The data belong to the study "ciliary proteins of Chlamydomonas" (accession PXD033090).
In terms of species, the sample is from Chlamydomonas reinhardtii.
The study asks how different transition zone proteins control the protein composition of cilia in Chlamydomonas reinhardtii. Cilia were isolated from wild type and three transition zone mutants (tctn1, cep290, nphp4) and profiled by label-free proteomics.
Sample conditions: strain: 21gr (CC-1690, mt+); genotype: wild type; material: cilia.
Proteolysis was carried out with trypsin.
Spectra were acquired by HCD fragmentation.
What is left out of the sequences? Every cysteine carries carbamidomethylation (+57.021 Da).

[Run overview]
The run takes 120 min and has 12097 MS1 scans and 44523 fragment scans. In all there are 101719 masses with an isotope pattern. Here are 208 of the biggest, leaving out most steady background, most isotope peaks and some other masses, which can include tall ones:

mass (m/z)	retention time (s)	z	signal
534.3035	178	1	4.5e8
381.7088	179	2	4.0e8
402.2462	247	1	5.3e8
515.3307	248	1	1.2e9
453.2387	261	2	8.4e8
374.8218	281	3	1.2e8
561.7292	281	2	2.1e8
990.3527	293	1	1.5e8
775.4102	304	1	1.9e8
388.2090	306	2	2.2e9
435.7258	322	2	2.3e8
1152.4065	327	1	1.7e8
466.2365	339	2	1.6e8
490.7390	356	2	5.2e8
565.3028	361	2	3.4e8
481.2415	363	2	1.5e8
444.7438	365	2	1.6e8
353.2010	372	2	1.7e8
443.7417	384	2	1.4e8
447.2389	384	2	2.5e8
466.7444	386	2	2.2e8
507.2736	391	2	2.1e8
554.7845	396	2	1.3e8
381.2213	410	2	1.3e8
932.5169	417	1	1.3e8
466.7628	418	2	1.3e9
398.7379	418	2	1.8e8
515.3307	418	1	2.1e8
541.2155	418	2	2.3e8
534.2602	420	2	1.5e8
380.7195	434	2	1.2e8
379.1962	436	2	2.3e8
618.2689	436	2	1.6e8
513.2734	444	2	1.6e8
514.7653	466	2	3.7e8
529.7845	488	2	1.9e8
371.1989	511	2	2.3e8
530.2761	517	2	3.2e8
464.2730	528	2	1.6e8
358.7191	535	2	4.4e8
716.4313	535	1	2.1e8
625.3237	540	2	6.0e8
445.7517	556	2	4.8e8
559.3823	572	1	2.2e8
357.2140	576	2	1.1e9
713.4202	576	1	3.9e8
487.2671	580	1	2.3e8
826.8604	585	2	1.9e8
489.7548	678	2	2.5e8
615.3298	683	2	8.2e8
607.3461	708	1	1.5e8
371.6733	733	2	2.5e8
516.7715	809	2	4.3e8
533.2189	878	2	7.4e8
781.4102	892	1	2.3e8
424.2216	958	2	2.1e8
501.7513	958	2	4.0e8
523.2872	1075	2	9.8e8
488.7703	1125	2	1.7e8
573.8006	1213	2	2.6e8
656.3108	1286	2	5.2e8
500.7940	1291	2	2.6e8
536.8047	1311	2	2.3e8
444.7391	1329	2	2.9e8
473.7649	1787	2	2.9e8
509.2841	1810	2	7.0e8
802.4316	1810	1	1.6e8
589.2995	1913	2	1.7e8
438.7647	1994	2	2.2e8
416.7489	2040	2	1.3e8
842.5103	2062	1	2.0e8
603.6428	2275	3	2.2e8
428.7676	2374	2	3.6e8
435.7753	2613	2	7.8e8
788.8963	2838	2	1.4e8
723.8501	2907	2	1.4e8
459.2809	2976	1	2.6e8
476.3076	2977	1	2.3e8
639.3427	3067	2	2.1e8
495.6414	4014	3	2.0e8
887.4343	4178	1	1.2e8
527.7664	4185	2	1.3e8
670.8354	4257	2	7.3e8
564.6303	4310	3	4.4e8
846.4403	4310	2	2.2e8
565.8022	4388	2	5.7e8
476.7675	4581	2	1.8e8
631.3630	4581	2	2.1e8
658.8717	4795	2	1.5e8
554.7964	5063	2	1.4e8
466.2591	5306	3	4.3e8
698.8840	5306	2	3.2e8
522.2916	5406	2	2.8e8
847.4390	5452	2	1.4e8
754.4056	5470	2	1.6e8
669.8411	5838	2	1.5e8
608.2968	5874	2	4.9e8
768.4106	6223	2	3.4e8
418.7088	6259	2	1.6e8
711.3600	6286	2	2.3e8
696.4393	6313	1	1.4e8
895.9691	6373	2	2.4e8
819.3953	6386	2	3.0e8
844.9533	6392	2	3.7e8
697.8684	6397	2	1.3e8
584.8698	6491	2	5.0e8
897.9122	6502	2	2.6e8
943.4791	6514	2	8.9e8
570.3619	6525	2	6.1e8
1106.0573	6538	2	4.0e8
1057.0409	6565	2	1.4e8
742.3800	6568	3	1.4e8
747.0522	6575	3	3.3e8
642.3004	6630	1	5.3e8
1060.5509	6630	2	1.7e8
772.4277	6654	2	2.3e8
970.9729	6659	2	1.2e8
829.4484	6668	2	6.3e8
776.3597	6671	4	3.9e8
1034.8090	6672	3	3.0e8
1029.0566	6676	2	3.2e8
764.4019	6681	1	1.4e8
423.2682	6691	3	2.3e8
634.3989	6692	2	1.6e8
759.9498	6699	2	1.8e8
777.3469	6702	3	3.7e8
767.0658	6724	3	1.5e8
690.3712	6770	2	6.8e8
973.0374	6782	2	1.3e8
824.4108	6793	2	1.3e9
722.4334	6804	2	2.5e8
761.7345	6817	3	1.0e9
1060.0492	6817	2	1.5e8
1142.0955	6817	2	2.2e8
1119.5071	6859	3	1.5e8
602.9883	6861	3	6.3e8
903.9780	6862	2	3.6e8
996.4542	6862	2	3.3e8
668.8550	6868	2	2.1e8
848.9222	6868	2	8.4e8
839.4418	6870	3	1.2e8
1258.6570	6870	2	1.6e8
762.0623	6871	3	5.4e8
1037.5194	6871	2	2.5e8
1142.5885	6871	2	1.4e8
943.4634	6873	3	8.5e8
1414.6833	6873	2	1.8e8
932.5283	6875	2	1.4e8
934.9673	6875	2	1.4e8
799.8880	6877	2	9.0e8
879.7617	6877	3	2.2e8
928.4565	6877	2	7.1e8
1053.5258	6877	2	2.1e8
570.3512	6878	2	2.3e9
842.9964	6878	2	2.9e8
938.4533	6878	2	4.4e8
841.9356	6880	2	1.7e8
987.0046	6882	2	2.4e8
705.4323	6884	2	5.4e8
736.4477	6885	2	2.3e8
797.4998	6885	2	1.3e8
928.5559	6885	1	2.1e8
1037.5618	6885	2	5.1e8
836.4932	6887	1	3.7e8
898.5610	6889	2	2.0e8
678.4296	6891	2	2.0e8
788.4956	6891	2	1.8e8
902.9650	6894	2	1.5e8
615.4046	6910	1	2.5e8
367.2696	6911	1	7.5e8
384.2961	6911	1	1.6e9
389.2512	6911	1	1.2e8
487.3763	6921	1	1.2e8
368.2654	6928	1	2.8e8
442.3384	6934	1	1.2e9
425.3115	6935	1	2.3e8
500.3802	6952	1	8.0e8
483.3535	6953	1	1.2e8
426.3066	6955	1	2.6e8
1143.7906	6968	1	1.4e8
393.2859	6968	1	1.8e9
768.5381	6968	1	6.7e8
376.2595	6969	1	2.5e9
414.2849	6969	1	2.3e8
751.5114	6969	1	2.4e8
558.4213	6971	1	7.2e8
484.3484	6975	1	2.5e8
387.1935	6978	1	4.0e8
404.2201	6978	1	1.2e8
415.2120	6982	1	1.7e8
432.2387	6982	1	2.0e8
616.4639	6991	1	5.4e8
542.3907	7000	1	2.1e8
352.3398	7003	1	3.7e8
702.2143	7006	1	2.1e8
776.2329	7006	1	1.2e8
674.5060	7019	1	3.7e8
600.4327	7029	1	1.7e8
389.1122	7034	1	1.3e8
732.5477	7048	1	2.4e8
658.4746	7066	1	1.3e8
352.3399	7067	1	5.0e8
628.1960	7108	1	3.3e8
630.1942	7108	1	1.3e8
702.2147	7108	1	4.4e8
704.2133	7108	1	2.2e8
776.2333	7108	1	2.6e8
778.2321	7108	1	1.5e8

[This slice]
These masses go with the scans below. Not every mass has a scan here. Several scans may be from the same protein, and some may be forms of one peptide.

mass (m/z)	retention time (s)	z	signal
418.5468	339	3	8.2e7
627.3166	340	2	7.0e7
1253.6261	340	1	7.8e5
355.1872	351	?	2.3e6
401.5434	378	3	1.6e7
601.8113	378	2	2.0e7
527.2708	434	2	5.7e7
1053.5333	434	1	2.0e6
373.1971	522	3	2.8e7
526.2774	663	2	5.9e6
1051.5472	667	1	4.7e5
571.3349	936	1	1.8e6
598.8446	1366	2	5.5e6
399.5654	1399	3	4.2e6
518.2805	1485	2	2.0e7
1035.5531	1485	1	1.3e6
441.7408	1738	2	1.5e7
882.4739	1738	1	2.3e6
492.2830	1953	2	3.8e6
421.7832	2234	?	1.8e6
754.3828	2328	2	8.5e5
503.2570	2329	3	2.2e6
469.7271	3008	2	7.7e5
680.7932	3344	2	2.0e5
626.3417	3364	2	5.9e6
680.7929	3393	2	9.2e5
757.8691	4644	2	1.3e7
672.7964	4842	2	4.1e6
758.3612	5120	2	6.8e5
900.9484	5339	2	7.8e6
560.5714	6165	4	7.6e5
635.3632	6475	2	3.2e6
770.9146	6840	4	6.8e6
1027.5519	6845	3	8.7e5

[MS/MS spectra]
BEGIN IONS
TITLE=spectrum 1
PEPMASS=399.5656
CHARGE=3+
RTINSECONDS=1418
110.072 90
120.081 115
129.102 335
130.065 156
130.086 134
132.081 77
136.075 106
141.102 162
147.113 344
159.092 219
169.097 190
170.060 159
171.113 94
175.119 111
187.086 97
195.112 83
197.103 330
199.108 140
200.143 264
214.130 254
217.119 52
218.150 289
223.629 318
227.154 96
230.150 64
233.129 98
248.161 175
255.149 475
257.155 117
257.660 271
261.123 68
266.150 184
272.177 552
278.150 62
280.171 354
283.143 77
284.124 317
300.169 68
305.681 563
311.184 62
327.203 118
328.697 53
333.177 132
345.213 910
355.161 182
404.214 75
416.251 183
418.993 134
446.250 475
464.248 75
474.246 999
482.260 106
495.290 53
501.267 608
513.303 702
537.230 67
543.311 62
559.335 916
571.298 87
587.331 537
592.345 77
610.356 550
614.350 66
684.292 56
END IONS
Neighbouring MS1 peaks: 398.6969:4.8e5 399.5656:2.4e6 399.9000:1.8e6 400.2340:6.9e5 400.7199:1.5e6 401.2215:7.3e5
Annotated peaks: 129.10: y1-H2O | 130.09: y1-NH3 | 136.08: imm Y | 141.10: int(PA-CO) | 147.11: y1 | 169.10: int(PA) | 171.11: int(PT-CO) | 195.11: int(PP) | 197.10: b2-NH3 | 199.11: int(PT) | 214.13: b2 | 230.15: y2-H2O | 233.13: int(PY-CO) | 248.16: y2 | 257.16: y5(2+) | 261.12: int(PY) | 266.15: int(PPA) | 305.68: y6(2+) | 311.18: b3 | 327.20: y3-H2O | 345.21: y3 | 416.25: y4 | 446.25: a4 | 464.25: int(PPAPT) | 474.25: b4 | 495.29: y5-H2O | 513.30: y5 | 559.34: a5 | 587.33: b5 | 592.35: y6-H2O | 610.36: y6
Peptide: GRPYIPPAPTK [near certain, 99%]

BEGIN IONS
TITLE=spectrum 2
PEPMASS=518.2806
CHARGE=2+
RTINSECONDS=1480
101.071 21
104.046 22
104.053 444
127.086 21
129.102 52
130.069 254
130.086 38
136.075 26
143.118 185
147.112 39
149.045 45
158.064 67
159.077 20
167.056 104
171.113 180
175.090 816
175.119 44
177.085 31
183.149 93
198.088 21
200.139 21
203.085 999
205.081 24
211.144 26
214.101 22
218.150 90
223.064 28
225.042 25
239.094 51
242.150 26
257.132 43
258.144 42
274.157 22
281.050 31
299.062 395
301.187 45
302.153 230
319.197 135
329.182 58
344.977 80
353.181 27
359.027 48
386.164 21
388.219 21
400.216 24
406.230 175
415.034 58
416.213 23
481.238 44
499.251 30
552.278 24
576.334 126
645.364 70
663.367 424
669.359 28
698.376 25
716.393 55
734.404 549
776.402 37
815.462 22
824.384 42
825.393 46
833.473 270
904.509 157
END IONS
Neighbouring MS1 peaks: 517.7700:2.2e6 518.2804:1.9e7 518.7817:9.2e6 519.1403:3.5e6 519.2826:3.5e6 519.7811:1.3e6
Annotated peaks: 104.05: imm M | 129.10: y1-H2O | 130.09: y1-NH3 | 143.12: int(AV-CO) | 147.11: y1 | 159.08: int(AS) | 171.11: int(AV) | 175.09: a2 | 200.14: y2-H2O | 203.09: b2 | 218.15: y2 | 242.15: int(AVA) | 258.14: int(VAS) | 274.16: a3 | 301.19: y3-H2O | 302.15: b3 | 319.20: y3 | 329.18: int(AVAS) | 388.22: y4-H2O | 406.23: y4 | 576.33: y6 | 663.37: y7 | 716.39: y8-H2O | 734.40: y8 | 815.46: y9-H2O | 833.47: y9 | 904.51: y10
Peptide: MAVASGLSTAK [near certain, 99%]

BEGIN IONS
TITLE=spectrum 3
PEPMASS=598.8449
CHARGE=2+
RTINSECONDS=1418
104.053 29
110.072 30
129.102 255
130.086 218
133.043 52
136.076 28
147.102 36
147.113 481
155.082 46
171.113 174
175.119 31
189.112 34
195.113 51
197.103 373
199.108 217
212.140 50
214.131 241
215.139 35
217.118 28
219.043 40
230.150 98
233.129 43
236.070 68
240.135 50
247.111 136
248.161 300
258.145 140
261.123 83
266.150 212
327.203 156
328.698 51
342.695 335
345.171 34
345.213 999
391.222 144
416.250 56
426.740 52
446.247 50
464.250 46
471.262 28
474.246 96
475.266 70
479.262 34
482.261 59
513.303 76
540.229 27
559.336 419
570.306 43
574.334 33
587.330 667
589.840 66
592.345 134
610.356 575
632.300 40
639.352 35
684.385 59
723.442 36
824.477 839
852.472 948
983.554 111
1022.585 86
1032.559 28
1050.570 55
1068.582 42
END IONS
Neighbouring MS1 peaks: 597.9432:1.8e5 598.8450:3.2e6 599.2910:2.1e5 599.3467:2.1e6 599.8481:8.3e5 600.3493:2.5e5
The same neutral mass as scan 1, at another charge and at about the same time. Shared peaks include that scan's b4, b5, y1, y2, y3, y4, y5 and y6.
Annotated peaks: 129.10: y1-H2O | 130.09: y1-NH3 | 136.08: imm Y | 147.11: y1 | 171.11: int(PT-CO) | 195.11: int(PP) | 197.10: b2-NH3 | 199.11: int(PT) | 214.13: b2 | 230.15: y2-H2O | 233.13: int(PY-CO) | 248.16: y2 | 261.12: int(PY) | 266.15: int(PPA) | 327.20: y3-H2O | 342.70: b6(2+) | 345.21: y3 | 391.22: b7(2+) | 416.25: y4 | 426.74: b8(2+) | 464.25: int(PPAPT) | 471.26: int(PYIP) | 474.25: b4 | 475.27: b9(2+) | 513.30: y5 | 559.34: a5 | 570.31: b5-NH3 | 587.33: b5 | 589.84: prec-H2O(2+) | 592.35: y6-H2O | 610.36: y6 | 639.35: int(PYIPPA) | 684.39: b6 | 723.44: y7 | 824.48: a8 | 852.47: b8 | 983.55: y9 | 1022.59: a10 | 1032.56: b10-H2O | 1050.57: b10
Peptide: GRPYIPPAPTK [near certain, 99%]

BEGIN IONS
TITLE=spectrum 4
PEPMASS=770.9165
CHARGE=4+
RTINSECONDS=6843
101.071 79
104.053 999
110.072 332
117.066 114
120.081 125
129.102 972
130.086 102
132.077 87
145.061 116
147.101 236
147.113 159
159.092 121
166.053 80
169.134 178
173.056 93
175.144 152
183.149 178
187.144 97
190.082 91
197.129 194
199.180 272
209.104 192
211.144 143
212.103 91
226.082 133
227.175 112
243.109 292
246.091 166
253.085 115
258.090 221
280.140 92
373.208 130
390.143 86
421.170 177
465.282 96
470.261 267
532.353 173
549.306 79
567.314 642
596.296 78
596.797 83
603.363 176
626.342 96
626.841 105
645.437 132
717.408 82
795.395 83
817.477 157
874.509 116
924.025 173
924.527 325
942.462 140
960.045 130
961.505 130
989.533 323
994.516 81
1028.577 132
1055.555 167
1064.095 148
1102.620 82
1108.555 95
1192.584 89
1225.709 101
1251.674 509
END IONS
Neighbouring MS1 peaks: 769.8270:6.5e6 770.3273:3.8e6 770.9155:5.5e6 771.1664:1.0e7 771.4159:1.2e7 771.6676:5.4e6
Annotated peaks: 101.07: imm Q | 104.05: imm M | 110.07: imm H | 117.07: a2 | 120.08: imm F | 129.10: y1-H2O | 130.09: y1-NH3 | 145.06: b2 | 147.11: y1 | 258.09: b3-H2O | 280.14: int(AHA) | 373.21: y3 | 390.14: b4 | 470.26: y4 | 549.31: y5-H2O | 567.31: y5 | 603.36: int(PLLAHA) | 626.34: y11(2+) | 626.84: y11(2+) iso1 | 795.40: y7 | 924.03: y17(2+) | 924.53: y17(2+) iso1 | 942.46: y8 | 1055.56: y9 | 1251.67: y11
Peptide: GSMNQNPLLAHAPLGTVKPVLFNNPPPEK [very likely, 90%]

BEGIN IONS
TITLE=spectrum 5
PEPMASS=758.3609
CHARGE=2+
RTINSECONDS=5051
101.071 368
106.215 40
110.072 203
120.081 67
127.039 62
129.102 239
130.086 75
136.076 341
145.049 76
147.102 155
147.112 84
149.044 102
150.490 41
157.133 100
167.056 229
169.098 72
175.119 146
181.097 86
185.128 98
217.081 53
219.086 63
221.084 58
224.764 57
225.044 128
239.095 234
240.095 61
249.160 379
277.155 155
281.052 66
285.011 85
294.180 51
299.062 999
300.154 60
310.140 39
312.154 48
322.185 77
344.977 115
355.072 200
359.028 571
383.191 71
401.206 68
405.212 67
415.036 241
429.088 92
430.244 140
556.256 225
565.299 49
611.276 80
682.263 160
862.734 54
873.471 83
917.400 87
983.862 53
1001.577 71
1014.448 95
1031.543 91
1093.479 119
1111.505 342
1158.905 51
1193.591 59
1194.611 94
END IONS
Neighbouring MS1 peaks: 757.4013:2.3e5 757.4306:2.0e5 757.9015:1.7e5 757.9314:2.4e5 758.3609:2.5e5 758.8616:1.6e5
Annotated peaks: 101.07: imm Q | 129.10: y1-H2O | 130.09: y1-NH3 | 136.08: imm Y | 147.11: y1 | 249.16: a2 | 277.16: b2 | 405.21: b3 | 430.24: y3 | 556.26: y9(2+) | 611.28: y10-H2O(2+) | 682.26: int(PPNN(deam)EE) | 917.40: y7 | 1014.45: y8 | 1111.51: y9
Peptide: YLQPPNN(deam)EEPWK [toss-up, 50%]; else YLQPPN(deam)NEEPWK [toss-up, 45%]

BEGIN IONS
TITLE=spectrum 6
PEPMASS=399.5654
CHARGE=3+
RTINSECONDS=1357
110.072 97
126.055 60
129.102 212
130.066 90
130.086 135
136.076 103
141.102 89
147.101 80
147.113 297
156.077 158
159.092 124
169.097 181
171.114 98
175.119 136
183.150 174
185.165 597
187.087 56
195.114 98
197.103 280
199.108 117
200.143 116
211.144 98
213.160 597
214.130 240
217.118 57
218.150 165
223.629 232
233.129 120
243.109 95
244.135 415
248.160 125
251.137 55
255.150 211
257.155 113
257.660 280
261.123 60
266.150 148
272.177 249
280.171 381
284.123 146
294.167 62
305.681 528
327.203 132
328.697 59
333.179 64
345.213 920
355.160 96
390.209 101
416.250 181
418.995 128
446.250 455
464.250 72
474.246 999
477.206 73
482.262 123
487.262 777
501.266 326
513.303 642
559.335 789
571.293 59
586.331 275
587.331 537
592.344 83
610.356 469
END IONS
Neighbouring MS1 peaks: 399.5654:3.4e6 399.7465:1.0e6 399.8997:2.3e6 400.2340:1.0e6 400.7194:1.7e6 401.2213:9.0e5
Same precursor as scan 1. The peaks in common include that scan's y1, y2, y3, y4, y5, y5(2+), y6 and y6(2+).
Annotated peaks: 129.10: y1-H2O | 130.09: y1-NH3 | 136.08: imm Y | 147.11: y1 | 197.10: b2-NH3 | 214.13: b2 | 248.16: y2 | 257.16: y5(2+) | 266.15: int(PPA) | 294.17: b5(2+) | 305.68: y6(2+) | 327.20: y3-H2O | 345.21: y3 | 416.25: y4 | 446.25: a4 | 464.25: int(PPAPT) | 474.25: b4 | 513.30: y5 | 559.34: a5 | 587.33: b5 | 592.34: y6-H2O | 610.36: y6
Peptide: GRPYIPPAPTK [near certain, 99%]

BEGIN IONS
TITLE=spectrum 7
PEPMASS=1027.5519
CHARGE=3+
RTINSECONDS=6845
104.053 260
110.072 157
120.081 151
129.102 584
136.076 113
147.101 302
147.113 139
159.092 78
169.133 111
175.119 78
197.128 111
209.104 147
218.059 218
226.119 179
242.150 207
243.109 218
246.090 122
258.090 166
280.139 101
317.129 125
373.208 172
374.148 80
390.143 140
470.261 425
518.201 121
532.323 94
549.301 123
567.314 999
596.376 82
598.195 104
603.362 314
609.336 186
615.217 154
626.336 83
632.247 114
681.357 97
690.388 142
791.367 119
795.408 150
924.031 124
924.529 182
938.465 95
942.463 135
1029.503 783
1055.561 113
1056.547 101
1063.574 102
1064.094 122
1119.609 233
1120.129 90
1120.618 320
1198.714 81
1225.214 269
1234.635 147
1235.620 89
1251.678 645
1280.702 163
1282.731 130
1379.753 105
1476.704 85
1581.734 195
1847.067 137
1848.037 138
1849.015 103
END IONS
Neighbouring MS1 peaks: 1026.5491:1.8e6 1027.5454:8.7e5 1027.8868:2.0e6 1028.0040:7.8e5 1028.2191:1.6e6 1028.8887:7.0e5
Same neutral mass as scan 4, in a different charge state and at about the same time. Recurring here: that scan's y4, y5, y7, y8, y9, y11, y11(2+) and y17(2+).
Annotated peaks: 104.05: imm M | 110.07: imm H | 120.08: imm F | 129.10: y1-H2O | 147.11: y1 | 169.13: int(PV-CO) | 197.13: int(PV) | 209.10: int(AH) | 243.11: int(NQ) | 246.09: int(MN) | 258.09: b3-H2O | 280.14: int(AHA) | 373.21: y3 | 374.15: int(MNQ) | 390.14: b4 | 470.26: y4 | 518.20: b5 | 532.32: int(PLLAH) | 549.30: y5-H2O | 567.31: y5 | 596.38: int(PLGTVK) | 603.36: int(PLLAHA) | 615.22: b6-NH3 | 626.34: y11(2+) | 632.25: b6 | 681.36: y6 | 690.39: y12(2+) | 795.41: y7 | 924.03: y17(2+) | 924.53: y17(2+) iso1 | 942.46: y8 | 1055.56: y9 | 1063.57: y20(2+) | 1120.13: y21(2+) | 1225.21: y23(2+) | 1234.64: y11-NH3 | 1251.68: y11 | 1379.75: y12 | 1847.07: y17
Peptide: GSMNQNPLLAHAPLGTVKPVLFNNPPPEK [near certain, 99%]

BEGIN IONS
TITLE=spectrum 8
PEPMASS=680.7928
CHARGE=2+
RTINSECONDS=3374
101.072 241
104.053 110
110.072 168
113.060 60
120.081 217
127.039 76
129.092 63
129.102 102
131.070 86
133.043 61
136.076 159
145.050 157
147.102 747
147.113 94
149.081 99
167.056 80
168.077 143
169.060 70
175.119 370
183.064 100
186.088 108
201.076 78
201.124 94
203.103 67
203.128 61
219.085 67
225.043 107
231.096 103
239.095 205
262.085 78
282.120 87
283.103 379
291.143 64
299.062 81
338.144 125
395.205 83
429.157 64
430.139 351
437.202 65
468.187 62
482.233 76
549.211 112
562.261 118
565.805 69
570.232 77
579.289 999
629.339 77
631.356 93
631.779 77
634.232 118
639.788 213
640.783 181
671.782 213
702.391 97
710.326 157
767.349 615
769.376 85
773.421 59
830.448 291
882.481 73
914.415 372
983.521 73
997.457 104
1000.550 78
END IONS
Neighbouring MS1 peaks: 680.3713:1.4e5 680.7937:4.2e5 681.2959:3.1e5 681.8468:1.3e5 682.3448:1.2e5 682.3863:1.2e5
Annotated peaks: 101.07: a1 | 104.05: imm M | 120.08: imm F | 136.08: imm Y | 168.08: b2-H2O | 169.06: b2-NH3 | 175.12: y1 | 186.09: b2 | 262.09: int(NM(ox)) | 282.12: b3-H2O | 283.10: b3-NH3 | 395.21: y3 | 429.16: b4-H2O | 430.14: b4-NH3 | 482.23: y4 | 562.26: y5-NH3 | 579.29: y5 | 634.23: b6-NH3 | 671.78: prec-H2O(2+) | 710.33: y6 | 767.35: y7 | 914.42: y8 | 997.46: y9-CH4SO
Peptide: QGNM(ox)FGMPSGYR [near certain, 99%]

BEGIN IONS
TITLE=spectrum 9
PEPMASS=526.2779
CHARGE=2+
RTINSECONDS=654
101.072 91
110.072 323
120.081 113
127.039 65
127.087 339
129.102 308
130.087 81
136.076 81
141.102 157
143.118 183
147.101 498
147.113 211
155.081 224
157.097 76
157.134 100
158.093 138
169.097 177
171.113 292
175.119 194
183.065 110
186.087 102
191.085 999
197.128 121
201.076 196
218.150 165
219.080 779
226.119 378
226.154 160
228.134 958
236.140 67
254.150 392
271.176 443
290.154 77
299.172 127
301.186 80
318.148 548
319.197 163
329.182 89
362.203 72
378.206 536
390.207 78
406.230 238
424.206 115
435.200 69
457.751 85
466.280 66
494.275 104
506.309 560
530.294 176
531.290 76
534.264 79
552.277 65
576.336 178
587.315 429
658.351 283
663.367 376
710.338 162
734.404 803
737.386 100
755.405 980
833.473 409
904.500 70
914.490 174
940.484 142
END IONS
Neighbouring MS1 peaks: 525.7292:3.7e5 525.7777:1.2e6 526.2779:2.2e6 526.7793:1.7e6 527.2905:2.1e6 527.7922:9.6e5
Against scan 2, the neutral mass is about 15.99 Da heavier. Shared peaks include that scan's y1, y2, y3, y4, y6, y7, y8 and y9. Shifted by that mass: that scan's b2 to 219.08, b3 to 318.15.
Annotated peaks: 129.10: y1-H2O | 130.09: y1-NH3 | 147.11: y1 | 155.08: b2-CH4SO | 191.09: a2 | 218.15: y2 | 219.08: b2 | 254.15: b3-CH4SO | 290.15: a3 | 301.19: y3-H2O | 318.15: b3 | 319.20: y3 | 329.18: int(AVAS) | 406.23: y4 | 494.28: prec-CH4SO(2+) | 576.34: y6 | 663.37: y7 | 734.40: y8 | 833.47: y9
Peptide: M(ox)AVASGLSTAK [near certain, 99%]

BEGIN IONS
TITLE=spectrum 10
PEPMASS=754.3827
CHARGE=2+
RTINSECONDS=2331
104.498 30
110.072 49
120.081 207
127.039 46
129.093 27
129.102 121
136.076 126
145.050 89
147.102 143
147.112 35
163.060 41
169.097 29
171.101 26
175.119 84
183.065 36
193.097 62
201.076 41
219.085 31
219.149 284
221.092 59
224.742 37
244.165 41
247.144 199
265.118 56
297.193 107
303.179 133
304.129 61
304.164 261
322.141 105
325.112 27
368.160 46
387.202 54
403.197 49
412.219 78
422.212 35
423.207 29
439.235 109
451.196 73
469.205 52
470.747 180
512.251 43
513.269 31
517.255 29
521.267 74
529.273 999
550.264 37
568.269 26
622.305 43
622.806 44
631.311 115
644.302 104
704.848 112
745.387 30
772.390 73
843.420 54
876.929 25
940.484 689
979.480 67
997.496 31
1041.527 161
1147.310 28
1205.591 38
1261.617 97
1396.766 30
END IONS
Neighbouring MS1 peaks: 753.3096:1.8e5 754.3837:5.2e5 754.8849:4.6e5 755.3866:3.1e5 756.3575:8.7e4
Annotated peaks: 120.08: imm F | 136.08: imm Y | 169.10: int(PA) | 175.12: y1 | 193.10: int(GY-CO) | 219.15: a2 | 221.09: int(GY) | 247.14: b2 | 265.12: int(YT) | 297.19: int(PAK) | 303.18: y3 | 304.13: int(GYT-H2O) | 304.16: b3 | 322.14: int(GYT) | 368.16: int(FGY) | 412.22: int(PAKD) | 422.21: y8(2+) | 469.21: int(FGYT) | 470.75: y9(2+) | 512.25: y5-NH3 | 521.27: y10(2+) | 529.27: y5 | 550.26: b5-H2O | 568.27: b5 | 622.31: y12-H2O(2+) | 622.81: b12-H2O(2+) | 631.31: y12(2+) | 644.30: y6 | 704.85: y13(2+) | 745.39: prec-H2O(2+) | 772.39: y7 | 843.42: y8 | 940.48: y9 | 979.48: b9 | 1041.53: y10 | 1205.59: b11 | 1261.62: y12
Peptide: VFGYTPAKDPEGAR [near certain, 99%]

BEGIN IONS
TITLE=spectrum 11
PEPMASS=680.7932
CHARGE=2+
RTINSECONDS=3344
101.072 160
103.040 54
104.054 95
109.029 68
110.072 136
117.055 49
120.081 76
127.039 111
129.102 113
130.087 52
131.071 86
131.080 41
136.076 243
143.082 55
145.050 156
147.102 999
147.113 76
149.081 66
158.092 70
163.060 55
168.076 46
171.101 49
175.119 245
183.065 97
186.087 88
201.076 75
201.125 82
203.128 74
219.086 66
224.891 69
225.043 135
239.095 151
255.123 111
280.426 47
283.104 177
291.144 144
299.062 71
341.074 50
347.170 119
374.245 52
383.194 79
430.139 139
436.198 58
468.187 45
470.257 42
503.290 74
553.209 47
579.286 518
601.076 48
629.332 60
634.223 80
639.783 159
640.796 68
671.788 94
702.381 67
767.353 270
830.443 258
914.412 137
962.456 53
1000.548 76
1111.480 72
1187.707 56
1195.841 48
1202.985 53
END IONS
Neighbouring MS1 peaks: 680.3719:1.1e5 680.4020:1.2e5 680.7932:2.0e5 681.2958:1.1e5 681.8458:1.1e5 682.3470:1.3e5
Same precursor as scan 8. The peaks in common include that scan's b2, y1, y5, y7 and y8.
Annotated peaks: 101.07: a1 | 104.05: imm M | 120.08: imm F | 136.08: imm Y | 158.09: a2 | 168.08: b2-H2O | 175.12: y1 | 186.09: b2 | 283.10: b3-NH3 | 430.14: b4-NH3 | 579.29: y5 | 634.22: b6-NH3 | 671.79: prec-H2O(2+) | 767.35: y7 | 914.41: y8
Peptide: QGNM(ox)FGMPSGYR [very likely, 90%]

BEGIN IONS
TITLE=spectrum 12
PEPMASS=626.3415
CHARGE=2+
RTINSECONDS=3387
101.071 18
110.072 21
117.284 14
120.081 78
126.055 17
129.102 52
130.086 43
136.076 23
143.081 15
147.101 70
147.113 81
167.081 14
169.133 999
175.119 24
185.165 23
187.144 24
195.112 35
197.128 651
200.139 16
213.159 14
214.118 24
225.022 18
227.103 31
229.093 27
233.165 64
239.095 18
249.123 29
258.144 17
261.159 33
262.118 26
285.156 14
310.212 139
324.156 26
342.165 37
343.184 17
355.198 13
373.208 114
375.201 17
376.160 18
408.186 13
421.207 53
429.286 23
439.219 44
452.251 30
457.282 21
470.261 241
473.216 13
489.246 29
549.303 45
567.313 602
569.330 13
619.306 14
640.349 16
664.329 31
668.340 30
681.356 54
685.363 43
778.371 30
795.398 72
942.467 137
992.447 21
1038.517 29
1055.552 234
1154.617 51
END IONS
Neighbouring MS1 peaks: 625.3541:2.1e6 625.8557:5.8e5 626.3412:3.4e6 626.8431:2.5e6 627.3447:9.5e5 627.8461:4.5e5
Relative to scan 7, this peptide measures about 1828.97 Da lighter. The peaks in common include scan 7's y1, y3, y4, y5, y6, y7, y8 and y9.
Annotated peaks: 120.08: imm F | 129.10: y1-H2O | 130.09: y1-NH3 | 147.11: y1 | 169.13: a2 | 185.17: int(VL-CO) | 195.11: int(PP) | 197.13: b2 | 213.16: int(VL) | 227.10: int(PE) | 229.09: int(NN) | 233.17: int(LF-CO) | 258.14: y2-H2O | 261.16: int(LF) | 262.12: int(FN) | 310.21: b3 | 324.16: int(PPE) | 355.20: y3-H2O | 373.21: y3 | 375.20: int(LFN) | 376.16: int(FNN) | 421.21: int(PPPE) | 429.29: a4 | 452.25: y4-H2O | 457.28: b4 | 470.26: y4 | 473.22: int(FNNP) | 489.25: int(LFNN) | 549.30: y5-H2O | 567.31: y5 | 664.33: y6-NH3 | 668.34: b6-NH3 | 681.36: y6 | 685.36: b6 | 778.37: y7-NH3 | 795.40: y7 | 942.47: y8 | 1038.52: y9-NH3 | 1055.55: y9 | 1154.62: y10
Peptide: PVLFNNPPPEK [near certain, 99%]

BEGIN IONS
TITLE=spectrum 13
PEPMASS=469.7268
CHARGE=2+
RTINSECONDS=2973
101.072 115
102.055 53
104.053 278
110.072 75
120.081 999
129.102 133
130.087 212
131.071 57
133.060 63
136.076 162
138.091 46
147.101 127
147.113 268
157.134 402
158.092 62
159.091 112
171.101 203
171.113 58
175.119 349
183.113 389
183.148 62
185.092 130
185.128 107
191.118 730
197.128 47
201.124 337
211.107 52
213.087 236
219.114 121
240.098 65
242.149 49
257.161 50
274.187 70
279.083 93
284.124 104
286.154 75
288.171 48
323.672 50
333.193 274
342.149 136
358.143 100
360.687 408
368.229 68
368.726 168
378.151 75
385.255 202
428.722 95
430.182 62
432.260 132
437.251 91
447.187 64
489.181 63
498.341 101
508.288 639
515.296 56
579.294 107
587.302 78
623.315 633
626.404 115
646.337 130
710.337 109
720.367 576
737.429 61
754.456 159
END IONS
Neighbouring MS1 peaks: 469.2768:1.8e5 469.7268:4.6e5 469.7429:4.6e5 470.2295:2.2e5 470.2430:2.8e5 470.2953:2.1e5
Annotated peaks: 102.06: a1 | 104.05: imm M | 129.10: y1-H2O | 130.09: y1-NH3 | 147.11: y1 | 159.09: imm W | 201.12: a2 | 211.11: b2-H2O | 333.19: y2 | 342.15: b3-H2O | 432.26: y3 | 489.18: b4-H2O | 515.30: y4-CH4SO | 579.29: y4 | 646.34: y5-CH4SO | 710.34: y5
Peptide: EVMM(ox)VWK [very likely, 90%]
Apparently also in the isolation window: AFPDAYVR/2 at m/z 469.74, with 175.12: y1 | 219.11: b2 | 274.19: y2 | 437.25: y3 | 508.29: y4 | 623.32: y5 | 720.37: y6

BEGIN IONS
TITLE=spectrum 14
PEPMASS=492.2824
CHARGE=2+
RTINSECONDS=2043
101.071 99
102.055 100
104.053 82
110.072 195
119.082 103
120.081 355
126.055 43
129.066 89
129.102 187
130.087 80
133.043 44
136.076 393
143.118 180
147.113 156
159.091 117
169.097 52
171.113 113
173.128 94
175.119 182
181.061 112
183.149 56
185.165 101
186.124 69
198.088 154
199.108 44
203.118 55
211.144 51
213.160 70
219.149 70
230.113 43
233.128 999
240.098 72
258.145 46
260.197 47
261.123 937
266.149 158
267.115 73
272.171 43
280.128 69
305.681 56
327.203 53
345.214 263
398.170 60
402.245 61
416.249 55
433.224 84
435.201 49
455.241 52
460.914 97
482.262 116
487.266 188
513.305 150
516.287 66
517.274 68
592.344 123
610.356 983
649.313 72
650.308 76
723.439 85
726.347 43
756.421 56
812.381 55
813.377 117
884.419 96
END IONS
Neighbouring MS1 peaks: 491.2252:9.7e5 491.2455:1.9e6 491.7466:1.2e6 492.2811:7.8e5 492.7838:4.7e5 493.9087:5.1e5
Compared with scan 6, this peptide measures about 213.12 Da lighter. Recurring here: that scan's y1, y3, y4, y5, y6 and y6(2+). Shifted by that mass: that scan's b4 to 261.12 (b2 here).
Annotated peaks: 129.10: y1-H2O | 130.09: y1-NH3 | 136.08: imm Y | 147.11: y1 | 169.10: int(PA) | 171.11: int(PT-CO) | 183.15: int(IP-CO) | 199.11: int(PT) | 211.14: int(IP) | 233.13: a2 | 261.12: b2 | 266.15: int(PPA) | 305.68: y6(2+) | 327.20: y3-H2O | 345.21: y3 | 416.25: y4 | 513.31: y5 | 592.34: y6-H2O | 610.36: y6 | 723.44: y7
Peptide: PYIPPAPTK [near certain, 99%]

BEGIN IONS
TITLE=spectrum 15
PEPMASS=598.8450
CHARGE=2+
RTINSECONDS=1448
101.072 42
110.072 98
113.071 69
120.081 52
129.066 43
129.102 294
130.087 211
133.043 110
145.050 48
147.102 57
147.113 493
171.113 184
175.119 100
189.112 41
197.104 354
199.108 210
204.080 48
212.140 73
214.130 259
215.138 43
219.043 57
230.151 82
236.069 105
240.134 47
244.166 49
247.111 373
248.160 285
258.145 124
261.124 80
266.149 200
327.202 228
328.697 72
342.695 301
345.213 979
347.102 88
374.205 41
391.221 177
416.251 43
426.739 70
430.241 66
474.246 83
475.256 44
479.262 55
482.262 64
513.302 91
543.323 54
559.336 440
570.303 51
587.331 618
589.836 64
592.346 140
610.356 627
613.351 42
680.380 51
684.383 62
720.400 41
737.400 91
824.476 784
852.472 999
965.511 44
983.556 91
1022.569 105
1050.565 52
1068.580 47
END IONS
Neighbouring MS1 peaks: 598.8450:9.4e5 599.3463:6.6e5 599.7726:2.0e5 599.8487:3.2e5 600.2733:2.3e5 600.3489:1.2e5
The same precursor as scan 3. Recurring here: that scan's b10, y1, y2, y3, y4, y5, y6 and y9.
Annotated peaks: 129.10: y1-H2O | 130.09: y1-NH3 | 147.11: y1 | 171.11: int(PT-CO) | 197.10: b2-NH3 | 199.11: int(PT) | 214.13: b2 | 230.15: y2-H2O | 248.16: y2 | 261.12: int(PY) | 266.15: int(PPA) | 327.20: y3-H2O | 342.70: b6(2+) | 345.21: y3 | 374.21: int(PYI) | 391.22: b7(2+) | 416.25: y4 | 426.74: b8(2+) | 474.25: b4 | 513.30: y5 | 559.34: a5 | 570.30: b5-NH3 | 587.33: b5 | 589.84: prec-H2O(2+) | 592.35: y6-H2O | 610.36: y6 | 684.38: b6 | 824.48: a8 | 852.47: b8 | 983.56: y9 | 1050.57: b10
Peptide: GRPYIPPAPTK [near certain, 99%]

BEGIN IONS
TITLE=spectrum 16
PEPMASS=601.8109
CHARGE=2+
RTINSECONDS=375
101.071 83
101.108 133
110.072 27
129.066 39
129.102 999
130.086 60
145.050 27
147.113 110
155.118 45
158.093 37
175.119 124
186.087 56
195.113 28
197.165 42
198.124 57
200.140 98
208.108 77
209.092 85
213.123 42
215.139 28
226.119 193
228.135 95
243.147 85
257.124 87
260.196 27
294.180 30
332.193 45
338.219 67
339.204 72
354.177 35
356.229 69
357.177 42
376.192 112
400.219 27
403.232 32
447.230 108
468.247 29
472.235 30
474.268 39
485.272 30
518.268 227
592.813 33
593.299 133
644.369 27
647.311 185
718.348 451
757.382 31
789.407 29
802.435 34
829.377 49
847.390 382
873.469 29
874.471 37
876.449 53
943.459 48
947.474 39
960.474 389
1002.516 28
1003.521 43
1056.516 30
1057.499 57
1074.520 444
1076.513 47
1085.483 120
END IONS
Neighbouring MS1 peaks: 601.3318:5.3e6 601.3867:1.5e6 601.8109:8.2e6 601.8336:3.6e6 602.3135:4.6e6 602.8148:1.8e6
Annotated peaks: 101.07: int(AG-CO) | 101.11: a1 | 129.07: int(AG) | 158.09: y1-NH3 | 175.12: y1 | 200.14: int(NL-CO) | 226.12: b2-NH3 | 228.14: int(NL) | 243.15: b2 | 338.22: b3-H2O | 339.20: b3-NH3 | 356.23: b3 | 357.18: int(NLE) | 376.19: y4 | 447.23: y5 | 468.25: b4-NH3 | 485.27: b4 | 518.27: y6 | 593.30: prec-NH3(2+) | 647.31: y7 | 718.35: y8 | 829.38: y9-H2O | 847.39: y9 | 960.47: y10 | 1057.50: y11-NH3 | 1074.52: y11
Peptide: KNLEAEAAGSGR [near certain, 99%]

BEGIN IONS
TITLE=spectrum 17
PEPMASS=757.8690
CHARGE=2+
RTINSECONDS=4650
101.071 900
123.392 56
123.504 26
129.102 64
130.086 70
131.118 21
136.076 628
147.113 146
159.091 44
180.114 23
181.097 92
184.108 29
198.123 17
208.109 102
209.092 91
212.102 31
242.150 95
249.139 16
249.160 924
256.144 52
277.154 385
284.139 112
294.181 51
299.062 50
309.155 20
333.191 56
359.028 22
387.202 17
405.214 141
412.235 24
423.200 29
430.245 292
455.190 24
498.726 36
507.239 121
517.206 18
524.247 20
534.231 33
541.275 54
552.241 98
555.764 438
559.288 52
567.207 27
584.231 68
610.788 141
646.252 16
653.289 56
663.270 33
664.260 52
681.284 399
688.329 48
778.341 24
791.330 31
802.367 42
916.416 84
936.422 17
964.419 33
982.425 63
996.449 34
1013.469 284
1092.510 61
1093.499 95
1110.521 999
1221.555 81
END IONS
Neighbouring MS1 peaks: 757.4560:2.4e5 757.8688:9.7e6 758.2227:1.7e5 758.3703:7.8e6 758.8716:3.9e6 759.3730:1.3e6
Annotated peaks: 101.07: imm Q | 129.10: y1-H2O | 130.09: y1-NH3 | 136.08: imm Y | 147.11: y1 | 159.09: imm W | 184.11: int(PN-CO) | 212.10: int(PN) | 242.15: int(LQ) | 249.16: a2 | 256.14: int(PW-CO) | 277.15: b2 | 284.14: int(PW) | 309.16: int(PPN) | 333.19: y2 | 387.20: b3-H2O | 405.21: b3 | 412.24: y3-H2O | 423.20: int(PPNN) | 430.25: y3 | 455.19: int(PNNE) | 498.73: y8-NH3(2+) | 507.24: y8(2+) | 541.28: y4-H2O | 552.24: int(PPNNE) | 555.76: y9(2+) | 559.29: y4 | 584.23: int(PNNEE) | 610.79: y10-H2O(2+) | 681.28: int(PPNNEE) | 688.33: y5 | 802.37: y6 | 916.42: y7 | 996.45: y8-NH3 | 1013.47: y8 | 1092.51: y9-H2O | 1093.50: y9-NH3 | 1110.52: y9 | 1221.56: y10-NH3
Peptide: YLQPPNNEEPWK [near certain, 99%]

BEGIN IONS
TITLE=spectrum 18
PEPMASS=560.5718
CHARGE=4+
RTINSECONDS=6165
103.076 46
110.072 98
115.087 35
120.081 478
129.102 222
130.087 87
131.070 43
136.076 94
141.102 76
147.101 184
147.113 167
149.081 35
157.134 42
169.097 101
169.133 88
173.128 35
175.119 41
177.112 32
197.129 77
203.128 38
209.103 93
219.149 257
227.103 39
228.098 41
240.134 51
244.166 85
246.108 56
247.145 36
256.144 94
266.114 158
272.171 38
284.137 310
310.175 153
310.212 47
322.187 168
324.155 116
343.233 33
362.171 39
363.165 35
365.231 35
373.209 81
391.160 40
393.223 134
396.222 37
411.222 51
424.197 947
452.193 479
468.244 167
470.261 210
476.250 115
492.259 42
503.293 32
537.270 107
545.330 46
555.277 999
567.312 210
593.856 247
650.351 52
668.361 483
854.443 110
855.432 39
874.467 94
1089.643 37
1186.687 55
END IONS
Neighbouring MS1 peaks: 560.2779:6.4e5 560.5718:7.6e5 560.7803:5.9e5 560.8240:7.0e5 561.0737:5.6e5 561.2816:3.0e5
Compared with scan 7, the neutral mass is about 841.38 Da lighter. Recurring here: scan 7's y1, y3, y4 and y5.
Annotated peaks: 110.07: imm H | 120.08: imm F | 129.10: y1-H2O | 130.09: y1-NH3 | 147.11: y1 | 157.13: a2 | 322.19: b3 | 365.23: a4 | 373.21: y3 | 393.22: b4 | 470.26: y4 | 567.31: y5
Peptide: LAHAPLGTVKPVLFNNPPPEK [very likely, 90%]

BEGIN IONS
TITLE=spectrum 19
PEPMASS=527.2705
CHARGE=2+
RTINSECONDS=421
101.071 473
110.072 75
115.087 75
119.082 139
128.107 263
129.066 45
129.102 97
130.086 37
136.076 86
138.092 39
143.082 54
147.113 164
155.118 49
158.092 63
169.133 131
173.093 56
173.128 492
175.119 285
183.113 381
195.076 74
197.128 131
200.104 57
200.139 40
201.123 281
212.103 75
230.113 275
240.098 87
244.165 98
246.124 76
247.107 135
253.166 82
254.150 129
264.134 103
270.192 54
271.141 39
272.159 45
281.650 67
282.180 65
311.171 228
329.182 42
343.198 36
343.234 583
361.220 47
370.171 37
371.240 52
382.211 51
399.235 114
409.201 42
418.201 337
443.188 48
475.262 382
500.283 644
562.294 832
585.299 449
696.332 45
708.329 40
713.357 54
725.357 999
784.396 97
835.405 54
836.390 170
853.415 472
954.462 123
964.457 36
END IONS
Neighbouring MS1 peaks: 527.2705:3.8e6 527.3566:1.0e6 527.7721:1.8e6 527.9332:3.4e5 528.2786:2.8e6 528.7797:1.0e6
Annotated peaks: 101.07: imm Q | 136.08: imm Y | 158.09: y1-NH3 | 173.13: a2 | 175.12: y1 | 183.11: b2-H2O | 201.12: b2 | 212.10: int(TQ-H2O) | 230.11: int(TQ) | 281.65: y6(2+) | 311.17: b3-H2O | 329.18: b3 | 361.22: y3 | 475.26: y5 | 562.29: y6 | 708.33: y7-NH3 | 725.36: y7 | 835.41: y8-H2O | 836.39: y8-NH3 | 853.42: y8 | 954.46: y9
Peptide: VTQYSGGSVR [near certain, 99%]

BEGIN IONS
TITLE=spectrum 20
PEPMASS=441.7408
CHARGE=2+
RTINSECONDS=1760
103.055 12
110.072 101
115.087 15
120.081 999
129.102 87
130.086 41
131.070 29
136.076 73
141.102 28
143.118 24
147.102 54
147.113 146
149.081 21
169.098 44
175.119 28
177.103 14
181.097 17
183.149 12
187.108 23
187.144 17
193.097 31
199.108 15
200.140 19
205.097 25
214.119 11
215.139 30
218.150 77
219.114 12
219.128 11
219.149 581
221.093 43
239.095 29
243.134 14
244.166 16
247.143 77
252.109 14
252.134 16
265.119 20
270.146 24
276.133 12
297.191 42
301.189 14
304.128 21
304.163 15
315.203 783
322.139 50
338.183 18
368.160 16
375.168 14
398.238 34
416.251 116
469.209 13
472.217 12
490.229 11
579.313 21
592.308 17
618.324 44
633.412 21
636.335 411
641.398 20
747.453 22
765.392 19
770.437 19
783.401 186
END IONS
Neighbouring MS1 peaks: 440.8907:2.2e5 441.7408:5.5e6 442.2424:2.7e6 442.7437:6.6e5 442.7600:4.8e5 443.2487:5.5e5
Compared with scan 10, this peptide measures about 625.28 Da lighter. Shared peaks include that scan's b2 and b3. Moved by the same mass: that scan's y9 to 315.20 (y3 here), y10 to 416.25 (y4 here), y12 to 636.34 (y6 here).
Annotated peaks: 120.08: imm F | 129.10: y1-H2O | 130.09: y1-NH3 | 136.08: imm Y | 141.10: int(PA-CO) | 147.11: y1 | 169.10: int(PA) | 177.10: int(FG-CO) | 181.10: int(TP-H2O) | 193.10: int(GY-CO) | 199.11: int(TP) | 200.14: y2-H2O | 205.10: int(FG) | 218.15: y2 | 219.15: a2 | 221.09: int(GY) | 247.14: b2 | 252.13: int(TPA-H2O) | 265.12: int(YT) | 270.15: int(TPA) | 297.19: y3-H2O | 304.13: int(GYT-H2O) | 304.16: b3 | 315.20: y3 | 322.14: int(GYT) | 368.16: int(FGY) | 398.24: y4-H2O | 416.25: y4 | 469.21: int(FGYT) | 579.31: y5 | 618.32: y6-H2O | 636.34: y6 | 765.39: y7-H2O | 783.40: y7
Peptide: VFGYTPAK [near certain, 99%]

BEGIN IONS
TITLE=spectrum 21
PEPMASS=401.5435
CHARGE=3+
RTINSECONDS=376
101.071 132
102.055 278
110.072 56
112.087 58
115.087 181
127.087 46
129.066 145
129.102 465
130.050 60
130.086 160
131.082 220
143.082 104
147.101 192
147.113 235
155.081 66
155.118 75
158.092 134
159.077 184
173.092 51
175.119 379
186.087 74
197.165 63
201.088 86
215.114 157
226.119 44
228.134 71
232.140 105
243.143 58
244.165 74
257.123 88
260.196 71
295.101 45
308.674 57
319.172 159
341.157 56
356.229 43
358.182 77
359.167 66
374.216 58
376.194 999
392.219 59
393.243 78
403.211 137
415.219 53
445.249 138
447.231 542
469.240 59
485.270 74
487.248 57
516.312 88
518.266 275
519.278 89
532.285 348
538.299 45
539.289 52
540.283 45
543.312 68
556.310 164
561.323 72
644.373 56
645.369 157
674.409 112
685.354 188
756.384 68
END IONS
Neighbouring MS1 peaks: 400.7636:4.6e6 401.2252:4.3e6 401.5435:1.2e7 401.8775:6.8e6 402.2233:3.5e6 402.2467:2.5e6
Same neutral mass as scan 16, at another charge and at about the same time. Shared peaks include scan 16's b2, b3, b4, y1, y4, y5 and y6.
Annotated peaks: 101.07: int(AG-CO) | 102.06: imm E | 112.09: imm R-NH3 | 115.09: int(AA-CO) | 129.07: int(AG) | 143.08: int(AA) | 158.09: y1-NH3 | 173.09: int(EA-CO) | 175.12: y1 | 201.09: int(EA) | 215.11: y2-NH3 | 226.12: b2-NH3 | 228.13: int(NL) | 232.14: y2 | 243.14: b2 | 319.17: y3 | 356.23: b3 | 358.18: y4-H2O | 359.17: y4-NH3 | 376.19: y4 | 447.23: y5 | 485.27: b4 | 518.27: y6 | 538.30: b5-H2O | 539.29: b5-NH3 | 556.31: b5 | 685.35: b6 | 756.38: b7
Peptide: KNLEAEAAGSGR [near certain, 99%]

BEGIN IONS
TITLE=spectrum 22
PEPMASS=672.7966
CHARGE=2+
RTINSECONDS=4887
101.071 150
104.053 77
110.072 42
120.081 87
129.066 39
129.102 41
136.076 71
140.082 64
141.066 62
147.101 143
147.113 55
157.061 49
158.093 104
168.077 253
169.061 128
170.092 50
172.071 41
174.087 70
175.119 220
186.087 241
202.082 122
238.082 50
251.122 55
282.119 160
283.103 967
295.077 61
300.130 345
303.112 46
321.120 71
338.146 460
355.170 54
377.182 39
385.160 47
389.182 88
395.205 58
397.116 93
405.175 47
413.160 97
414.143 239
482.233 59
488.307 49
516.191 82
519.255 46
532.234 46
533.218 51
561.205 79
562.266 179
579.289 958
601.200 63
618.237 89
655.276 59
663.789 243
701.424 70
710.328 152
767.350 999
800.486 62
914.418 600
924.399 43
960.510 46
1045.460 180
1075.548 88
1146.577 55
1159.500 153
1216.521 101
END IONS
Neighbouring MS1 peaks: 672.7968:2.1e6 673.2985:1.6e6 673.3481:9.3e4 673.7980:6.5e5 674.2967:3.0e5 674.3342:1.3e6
Against scan 8, the neutral mass is about 15.99 Da lighter. Recurring here: that scan's b2, y1, y3, y4, y5, y6, y7 and y8.
Annotated peaks: 101.07: a1 | 104.05: imm M | 120.08: imm F | 136.08: imm Y | 158.09: a2 | 168.08: b2-H2O | 169.06: b2-NH3 | 172.07: int(GN) | 175.12: y1 | 186.09: b2 | 282.12: b3-H2O | 283.10: b3-NH3 | 300.13: b3 | 303.11: int(GNM) | 395.21: y3 | 405.18: int(PSGY) | 413.16: b4-H2O | 414.14: b4-NH3 | 482.23: y4 | 562.27: y5-NH3 | 579.29: y5 | 618.24: b6-NH3 | 663.79: prec-H2O(2+) | 710.33: y6 | 767.35: y7 | 914.42: y8 | 1045.46: y9 | 1159.50: y10 | 1216.52: y11
Peptide: QGNMFGMPSGYR [near certain, 99%]

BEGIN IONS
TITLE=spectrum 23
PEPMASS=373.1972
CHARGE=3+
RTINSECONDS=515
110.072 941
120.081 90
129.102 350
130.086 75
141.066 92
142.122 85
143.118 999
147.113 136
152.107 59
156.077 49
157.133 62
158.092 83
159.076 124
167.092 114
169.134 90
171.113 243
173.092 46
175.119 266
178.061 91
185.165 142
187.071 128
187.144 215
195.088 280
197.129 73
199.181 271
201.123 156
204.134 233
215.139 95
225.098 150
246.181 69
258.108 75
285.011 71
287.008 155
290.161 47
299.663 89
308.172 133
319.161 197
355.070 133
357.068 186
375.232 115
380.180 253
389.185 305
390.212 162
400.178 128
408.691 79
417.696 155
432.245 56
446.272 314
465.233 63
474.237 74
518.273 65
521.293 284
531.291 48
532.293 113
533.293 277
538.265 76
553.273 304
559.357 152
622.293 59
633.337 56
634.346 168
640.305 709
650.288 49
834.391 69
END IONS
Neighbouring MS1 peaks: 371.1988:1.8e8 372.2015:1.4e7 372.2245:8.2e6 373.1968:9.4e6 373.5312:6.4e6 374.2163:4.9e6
Annotated peaks: 110.07: imm H | 141.07: int(AS-H2O) | 143.12: a2 | 158.09: y1-NH3 | 159.08: int(AS) | 167.09: int(GH-CO) | 171.11: b2 | 175.12: y1 | 195.09: int(GH) | 225.10: int(HS) | 308.17: int(LGH) | 380.18: y7-H2O(2+) | 389.19: y7(2+) | 390.21: y4 | 408.69: y8-H2O(2+) | 417.70: y8(2+) | 465.23: y9-H2O(2+) | 474.24: y9(2+) | 553.27: y5 | 622.29: y6-H2O | 640.31: y6 | 834.39: y8
Peptide: AVLGHSYGASR [near certain, 99%]

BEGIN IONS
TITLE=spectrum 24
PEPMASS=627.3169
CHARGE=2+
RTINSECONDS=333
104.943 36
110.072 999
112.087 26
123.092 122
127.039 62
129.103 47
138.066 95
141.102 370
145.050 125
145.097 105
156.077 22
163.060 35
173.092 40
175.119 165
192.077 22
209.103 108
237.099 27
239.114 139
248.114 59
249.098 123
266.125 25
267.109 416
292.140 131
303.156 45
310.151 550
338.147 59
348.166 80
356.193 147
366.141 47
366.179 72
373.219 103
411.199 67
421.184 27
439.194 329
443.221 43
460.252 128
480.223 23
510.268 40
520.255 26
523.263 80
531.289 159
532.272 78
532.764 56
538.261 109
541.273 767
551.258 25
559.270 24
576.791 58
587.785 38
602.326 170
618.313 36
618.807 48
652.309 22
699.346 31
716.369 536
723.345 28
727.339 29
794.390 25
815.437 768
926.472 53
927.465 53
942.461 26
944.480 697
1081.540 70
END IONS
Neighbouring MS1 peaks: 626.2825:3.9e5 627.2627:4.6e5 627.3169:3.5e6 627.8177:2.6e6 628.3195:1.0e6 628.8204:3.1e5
Annotated peaks: 110.07: imm H | 112.09: imm R-NH3 | 145.10: a2 | 173.09: b2 | 175.12: y1 | 209.10: int(AH) | 239.11: int(HE-CO) | 249.10: int(HE-H2O) | 267.11: int(HE) | 292.14: b3-H2O | 310.15: b3 | 338.15: int(AHE) | 348.17: int(HEV-H2O) | 356.19: y3-NH3 | 366.18: int(HEV) | 373.22: y3 | 411.20: a4 | 421.18: b4-H2O | 439.19: b4 | 443.22: y4-NH3 | 460.25: y4 | 480.22: int(HEVN) | 510.27: a5 | 520.26: b5-H2O | 531.29: y5 | 532.27: y10-H2O(2+) | 532.76: y10-NH3(2+) | 538.26: b5 | 541.27: y10(2+) | 576.79: y11(2+) | 602.33: y6 | 618.31: prec-H2O(2+) | 618.81: prec-NH3(2+) | 652.31: b6 | 699.35: y7-NH3 | 716.37: y7 | 723.35: b7 | 815.44: y8 | 926.47: y9-H2O | 944.48: y9 | 1081.54: y10
Peptide: TAHEVNAASPTR [near certain, 99%]

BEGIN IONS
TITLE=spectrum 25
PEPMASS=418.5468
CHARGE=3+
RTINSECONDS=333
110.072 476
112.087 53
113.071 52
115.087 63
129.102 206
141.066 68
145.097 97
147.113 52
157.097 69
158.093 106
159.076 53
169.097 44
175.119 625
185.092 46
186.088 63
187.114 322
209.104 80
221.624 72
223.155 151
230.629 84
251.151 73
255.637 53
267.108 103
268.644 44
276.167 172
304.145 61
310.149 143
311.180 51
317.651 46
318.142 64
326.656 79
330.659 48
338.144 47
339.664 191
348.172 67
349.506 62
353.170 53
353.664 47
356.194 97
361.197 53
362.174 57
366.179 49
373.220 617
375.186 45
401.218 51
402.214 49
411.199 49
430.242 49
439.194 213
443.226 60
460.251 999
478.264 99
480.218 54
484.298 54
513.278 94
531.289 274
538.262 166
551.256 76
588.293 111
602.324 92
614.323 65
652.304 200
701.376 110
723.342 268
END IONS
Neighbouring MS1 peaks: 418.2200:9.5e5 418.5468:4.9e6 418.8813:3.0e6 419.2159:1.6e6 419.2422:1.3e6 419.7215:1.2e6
The same neutral mass as scan 24, at another charge and at about the same time. Recurring here: that scan's b5, b6, b7, y1, y3, y4, y5 and y6.
Annotated peaks: 110.07: imm H | 112.09: imm R-NH3 | 141.07: int(AS-H2O) | 145.10: a2 | 157.10: int(SP-CO) | 158.09: y1-NH3 | 159.08: int(AS) | 175.12: y1 | 185.09: int(SP) | 186.09: int(NA) | 187.11: y3(2+) | 209.10: int(AH) | 221.62: y4-H2O(2+) | 230.63: y4(2+) | 267.11: int(HE) | 276.17: y2 | 310.15: b3 | 317.65: b6-H2O(2+) | 318.14: b6-NH3(2+) | 326.66: b6(2+) | 338.14: int(AHE) | 353.17: b7-H2O(2+) | 353.66: b7-NH3(2+) | 356.19: y3-NH3 | 362.17: b7(2+) | 366.18: int(HEV) | 373.22: y3 | 411.20: a4 | 439.19: b4 | 443.23: y4-NH3 | 460.25: y4 | 480.22: int(HEVN) | 513.28: y5-H2O | 531.29: y5 | 538.26: b5 | 602.32: y6 | 652.30: b6 | 723.34: b7
Peptide: TAHEVNAASPTR [near certain, 99%]

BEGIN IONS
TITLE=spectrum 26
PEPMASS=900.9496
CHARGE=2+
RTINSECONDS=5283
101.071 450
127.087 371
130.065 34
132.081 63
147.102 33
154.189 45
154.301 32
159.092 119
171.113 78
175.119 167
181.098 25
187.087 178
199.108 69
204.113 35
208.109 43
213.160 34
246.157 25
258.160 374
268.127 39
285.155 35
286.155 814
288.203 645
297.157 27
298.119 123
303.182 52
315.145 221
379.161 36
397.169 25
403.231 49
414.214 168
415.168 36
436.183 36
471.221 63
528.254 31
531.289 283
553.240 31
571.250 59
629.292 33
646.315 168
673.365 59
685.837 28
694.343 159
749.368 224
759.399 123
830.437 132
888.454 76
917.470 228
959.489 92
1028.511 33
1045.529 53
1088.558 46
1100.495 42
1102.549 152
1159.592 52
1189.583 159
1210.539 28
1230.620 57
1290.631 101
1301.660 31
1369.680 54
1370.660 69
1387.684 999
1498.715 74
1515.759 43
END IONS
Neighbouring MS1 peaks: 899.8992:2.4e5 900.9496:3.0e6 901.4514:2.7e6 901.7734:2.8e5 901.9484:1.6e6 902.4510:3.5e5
Annotated peaks: 101.07: imm Q | 159.09: imm W | 171.11: int(PT-CO) | 175.12: y1 | 181.10: int(PT-H2O) | 199.11: int(PT) | 258.16: a2 | 286.16: b2 | 288.20: y2 | 315.15: int(WQ) | 403.23: y3 | 414.21: b3 | 471.22: int(PTSGQ) | 531.29: y4 | 629.29: y5-NH3 | 646.32: y5 | 685.84: y13-NH3(2+) | 694.34: y13(2+) | 749.37: y14-H2O(2+) | 759.40: y6 | 830.44: y7 | 917.47: y8 | 1045.53: y9 | 1102.55: y10 | 1189.58: y11 | 1290.63: y12 | 1369.68: y13-H2O | 1370.66: y13-NH3 | 1387.68: y13 | 1498.72: y14-NH3
Peptide: VWQPTSGQSAIDQDIR [near certain, 99%]

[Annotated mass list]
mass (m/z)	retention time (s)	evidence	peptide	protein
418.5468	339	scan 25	TAHEVNAASPTR	CFAP77
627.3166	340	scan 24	TAHEVNAASPTR	CFAP77
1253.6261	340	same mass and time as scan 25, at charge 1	TAHEVNAASPTR	CFAP77
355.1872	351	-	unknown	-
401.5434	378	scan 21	KNLEAEAAGSGR	CFAP77
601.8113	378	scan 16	KNLEAEAAGSGR	CFAP77
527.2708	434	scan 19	VTQYSGGSVR	CFAP77
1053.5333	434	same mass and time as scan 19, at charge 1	VTQYSGGSVR	CFAP77
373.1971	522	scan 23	AVLGHSYGASR	CFAP77
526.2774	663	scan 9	M(ox)AVASGLSTAK	CFAP77
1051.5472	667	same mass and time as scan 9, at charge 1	M(ox)AVASGLSTAK	CFAP77
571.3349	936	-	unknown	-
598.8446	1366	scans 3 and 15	GRPYIPPAPTK	CFAP77
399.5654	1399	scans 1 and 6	GRPYIPPAPTK	CFAP77
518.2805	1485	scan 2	MAVASGLSTAK	CFAP77
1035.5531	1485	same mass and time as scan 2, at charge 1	MAVASGLSTAK	CFAP77
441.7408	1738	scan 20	VFGYTPAK	CFAP77
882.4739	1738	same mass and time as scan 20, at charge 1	VFGYTPAK	CFAP77
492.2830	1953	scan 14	PYIPPAPTK	CFAP77
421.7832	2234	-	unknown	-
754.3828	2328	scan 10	VFGYTPAKDPEGAR	CFAP77
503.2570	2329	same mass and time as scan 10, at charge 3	VFGYTPAKDPEGAR	CFAP77
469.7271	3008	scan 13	EVMM(ox)VWK	CFAP77
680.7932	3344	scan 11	QGNM(ox)FGMPSGYR	CFAP77
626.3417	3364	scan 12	PVLFNNPPPEK	CFAP77
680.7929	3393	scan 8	QGNM(ox)FGMPSGYR	CFAP77
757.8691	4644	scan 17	YLQPPNNEEPWK	CFAP77
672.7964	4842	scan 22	QGNMFGMPSGYR	CFAP77
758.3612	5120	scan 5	YLQPPNN(deam)EEPWK (site uncertain)	CFAP77
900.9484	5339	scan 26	VWQPTSGQSAIDQDIR	CFAP77
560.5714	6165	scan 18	LAHAPLGTVKPVLFNNPPPEK	CFAP77
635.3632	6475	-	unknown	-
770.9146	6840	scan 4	GSMNQNPLLAHAPLGTVKPVLFNNPPPEK	CFAP77
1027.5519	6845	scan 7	GSMNQNPLLAHAPLGTVKPVLFNNPPPEK	CFAP77

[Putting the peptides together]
- Scans 1, 2, 3, 4, 5, 6, 7, 8, 9, 10, 11, 12, 13, 14, 15, 16, 17, 18, 19, 20, 21, 22, 23, 24, 25 and 26: 16 peptides of Cilia- and flagella-associated protein 77 (CFAP77, A8IB22). These scans cover residues 2-17, 23-72, 95-105, 121-132, 144-155, 185-230 and 241-250 of its 270 residues.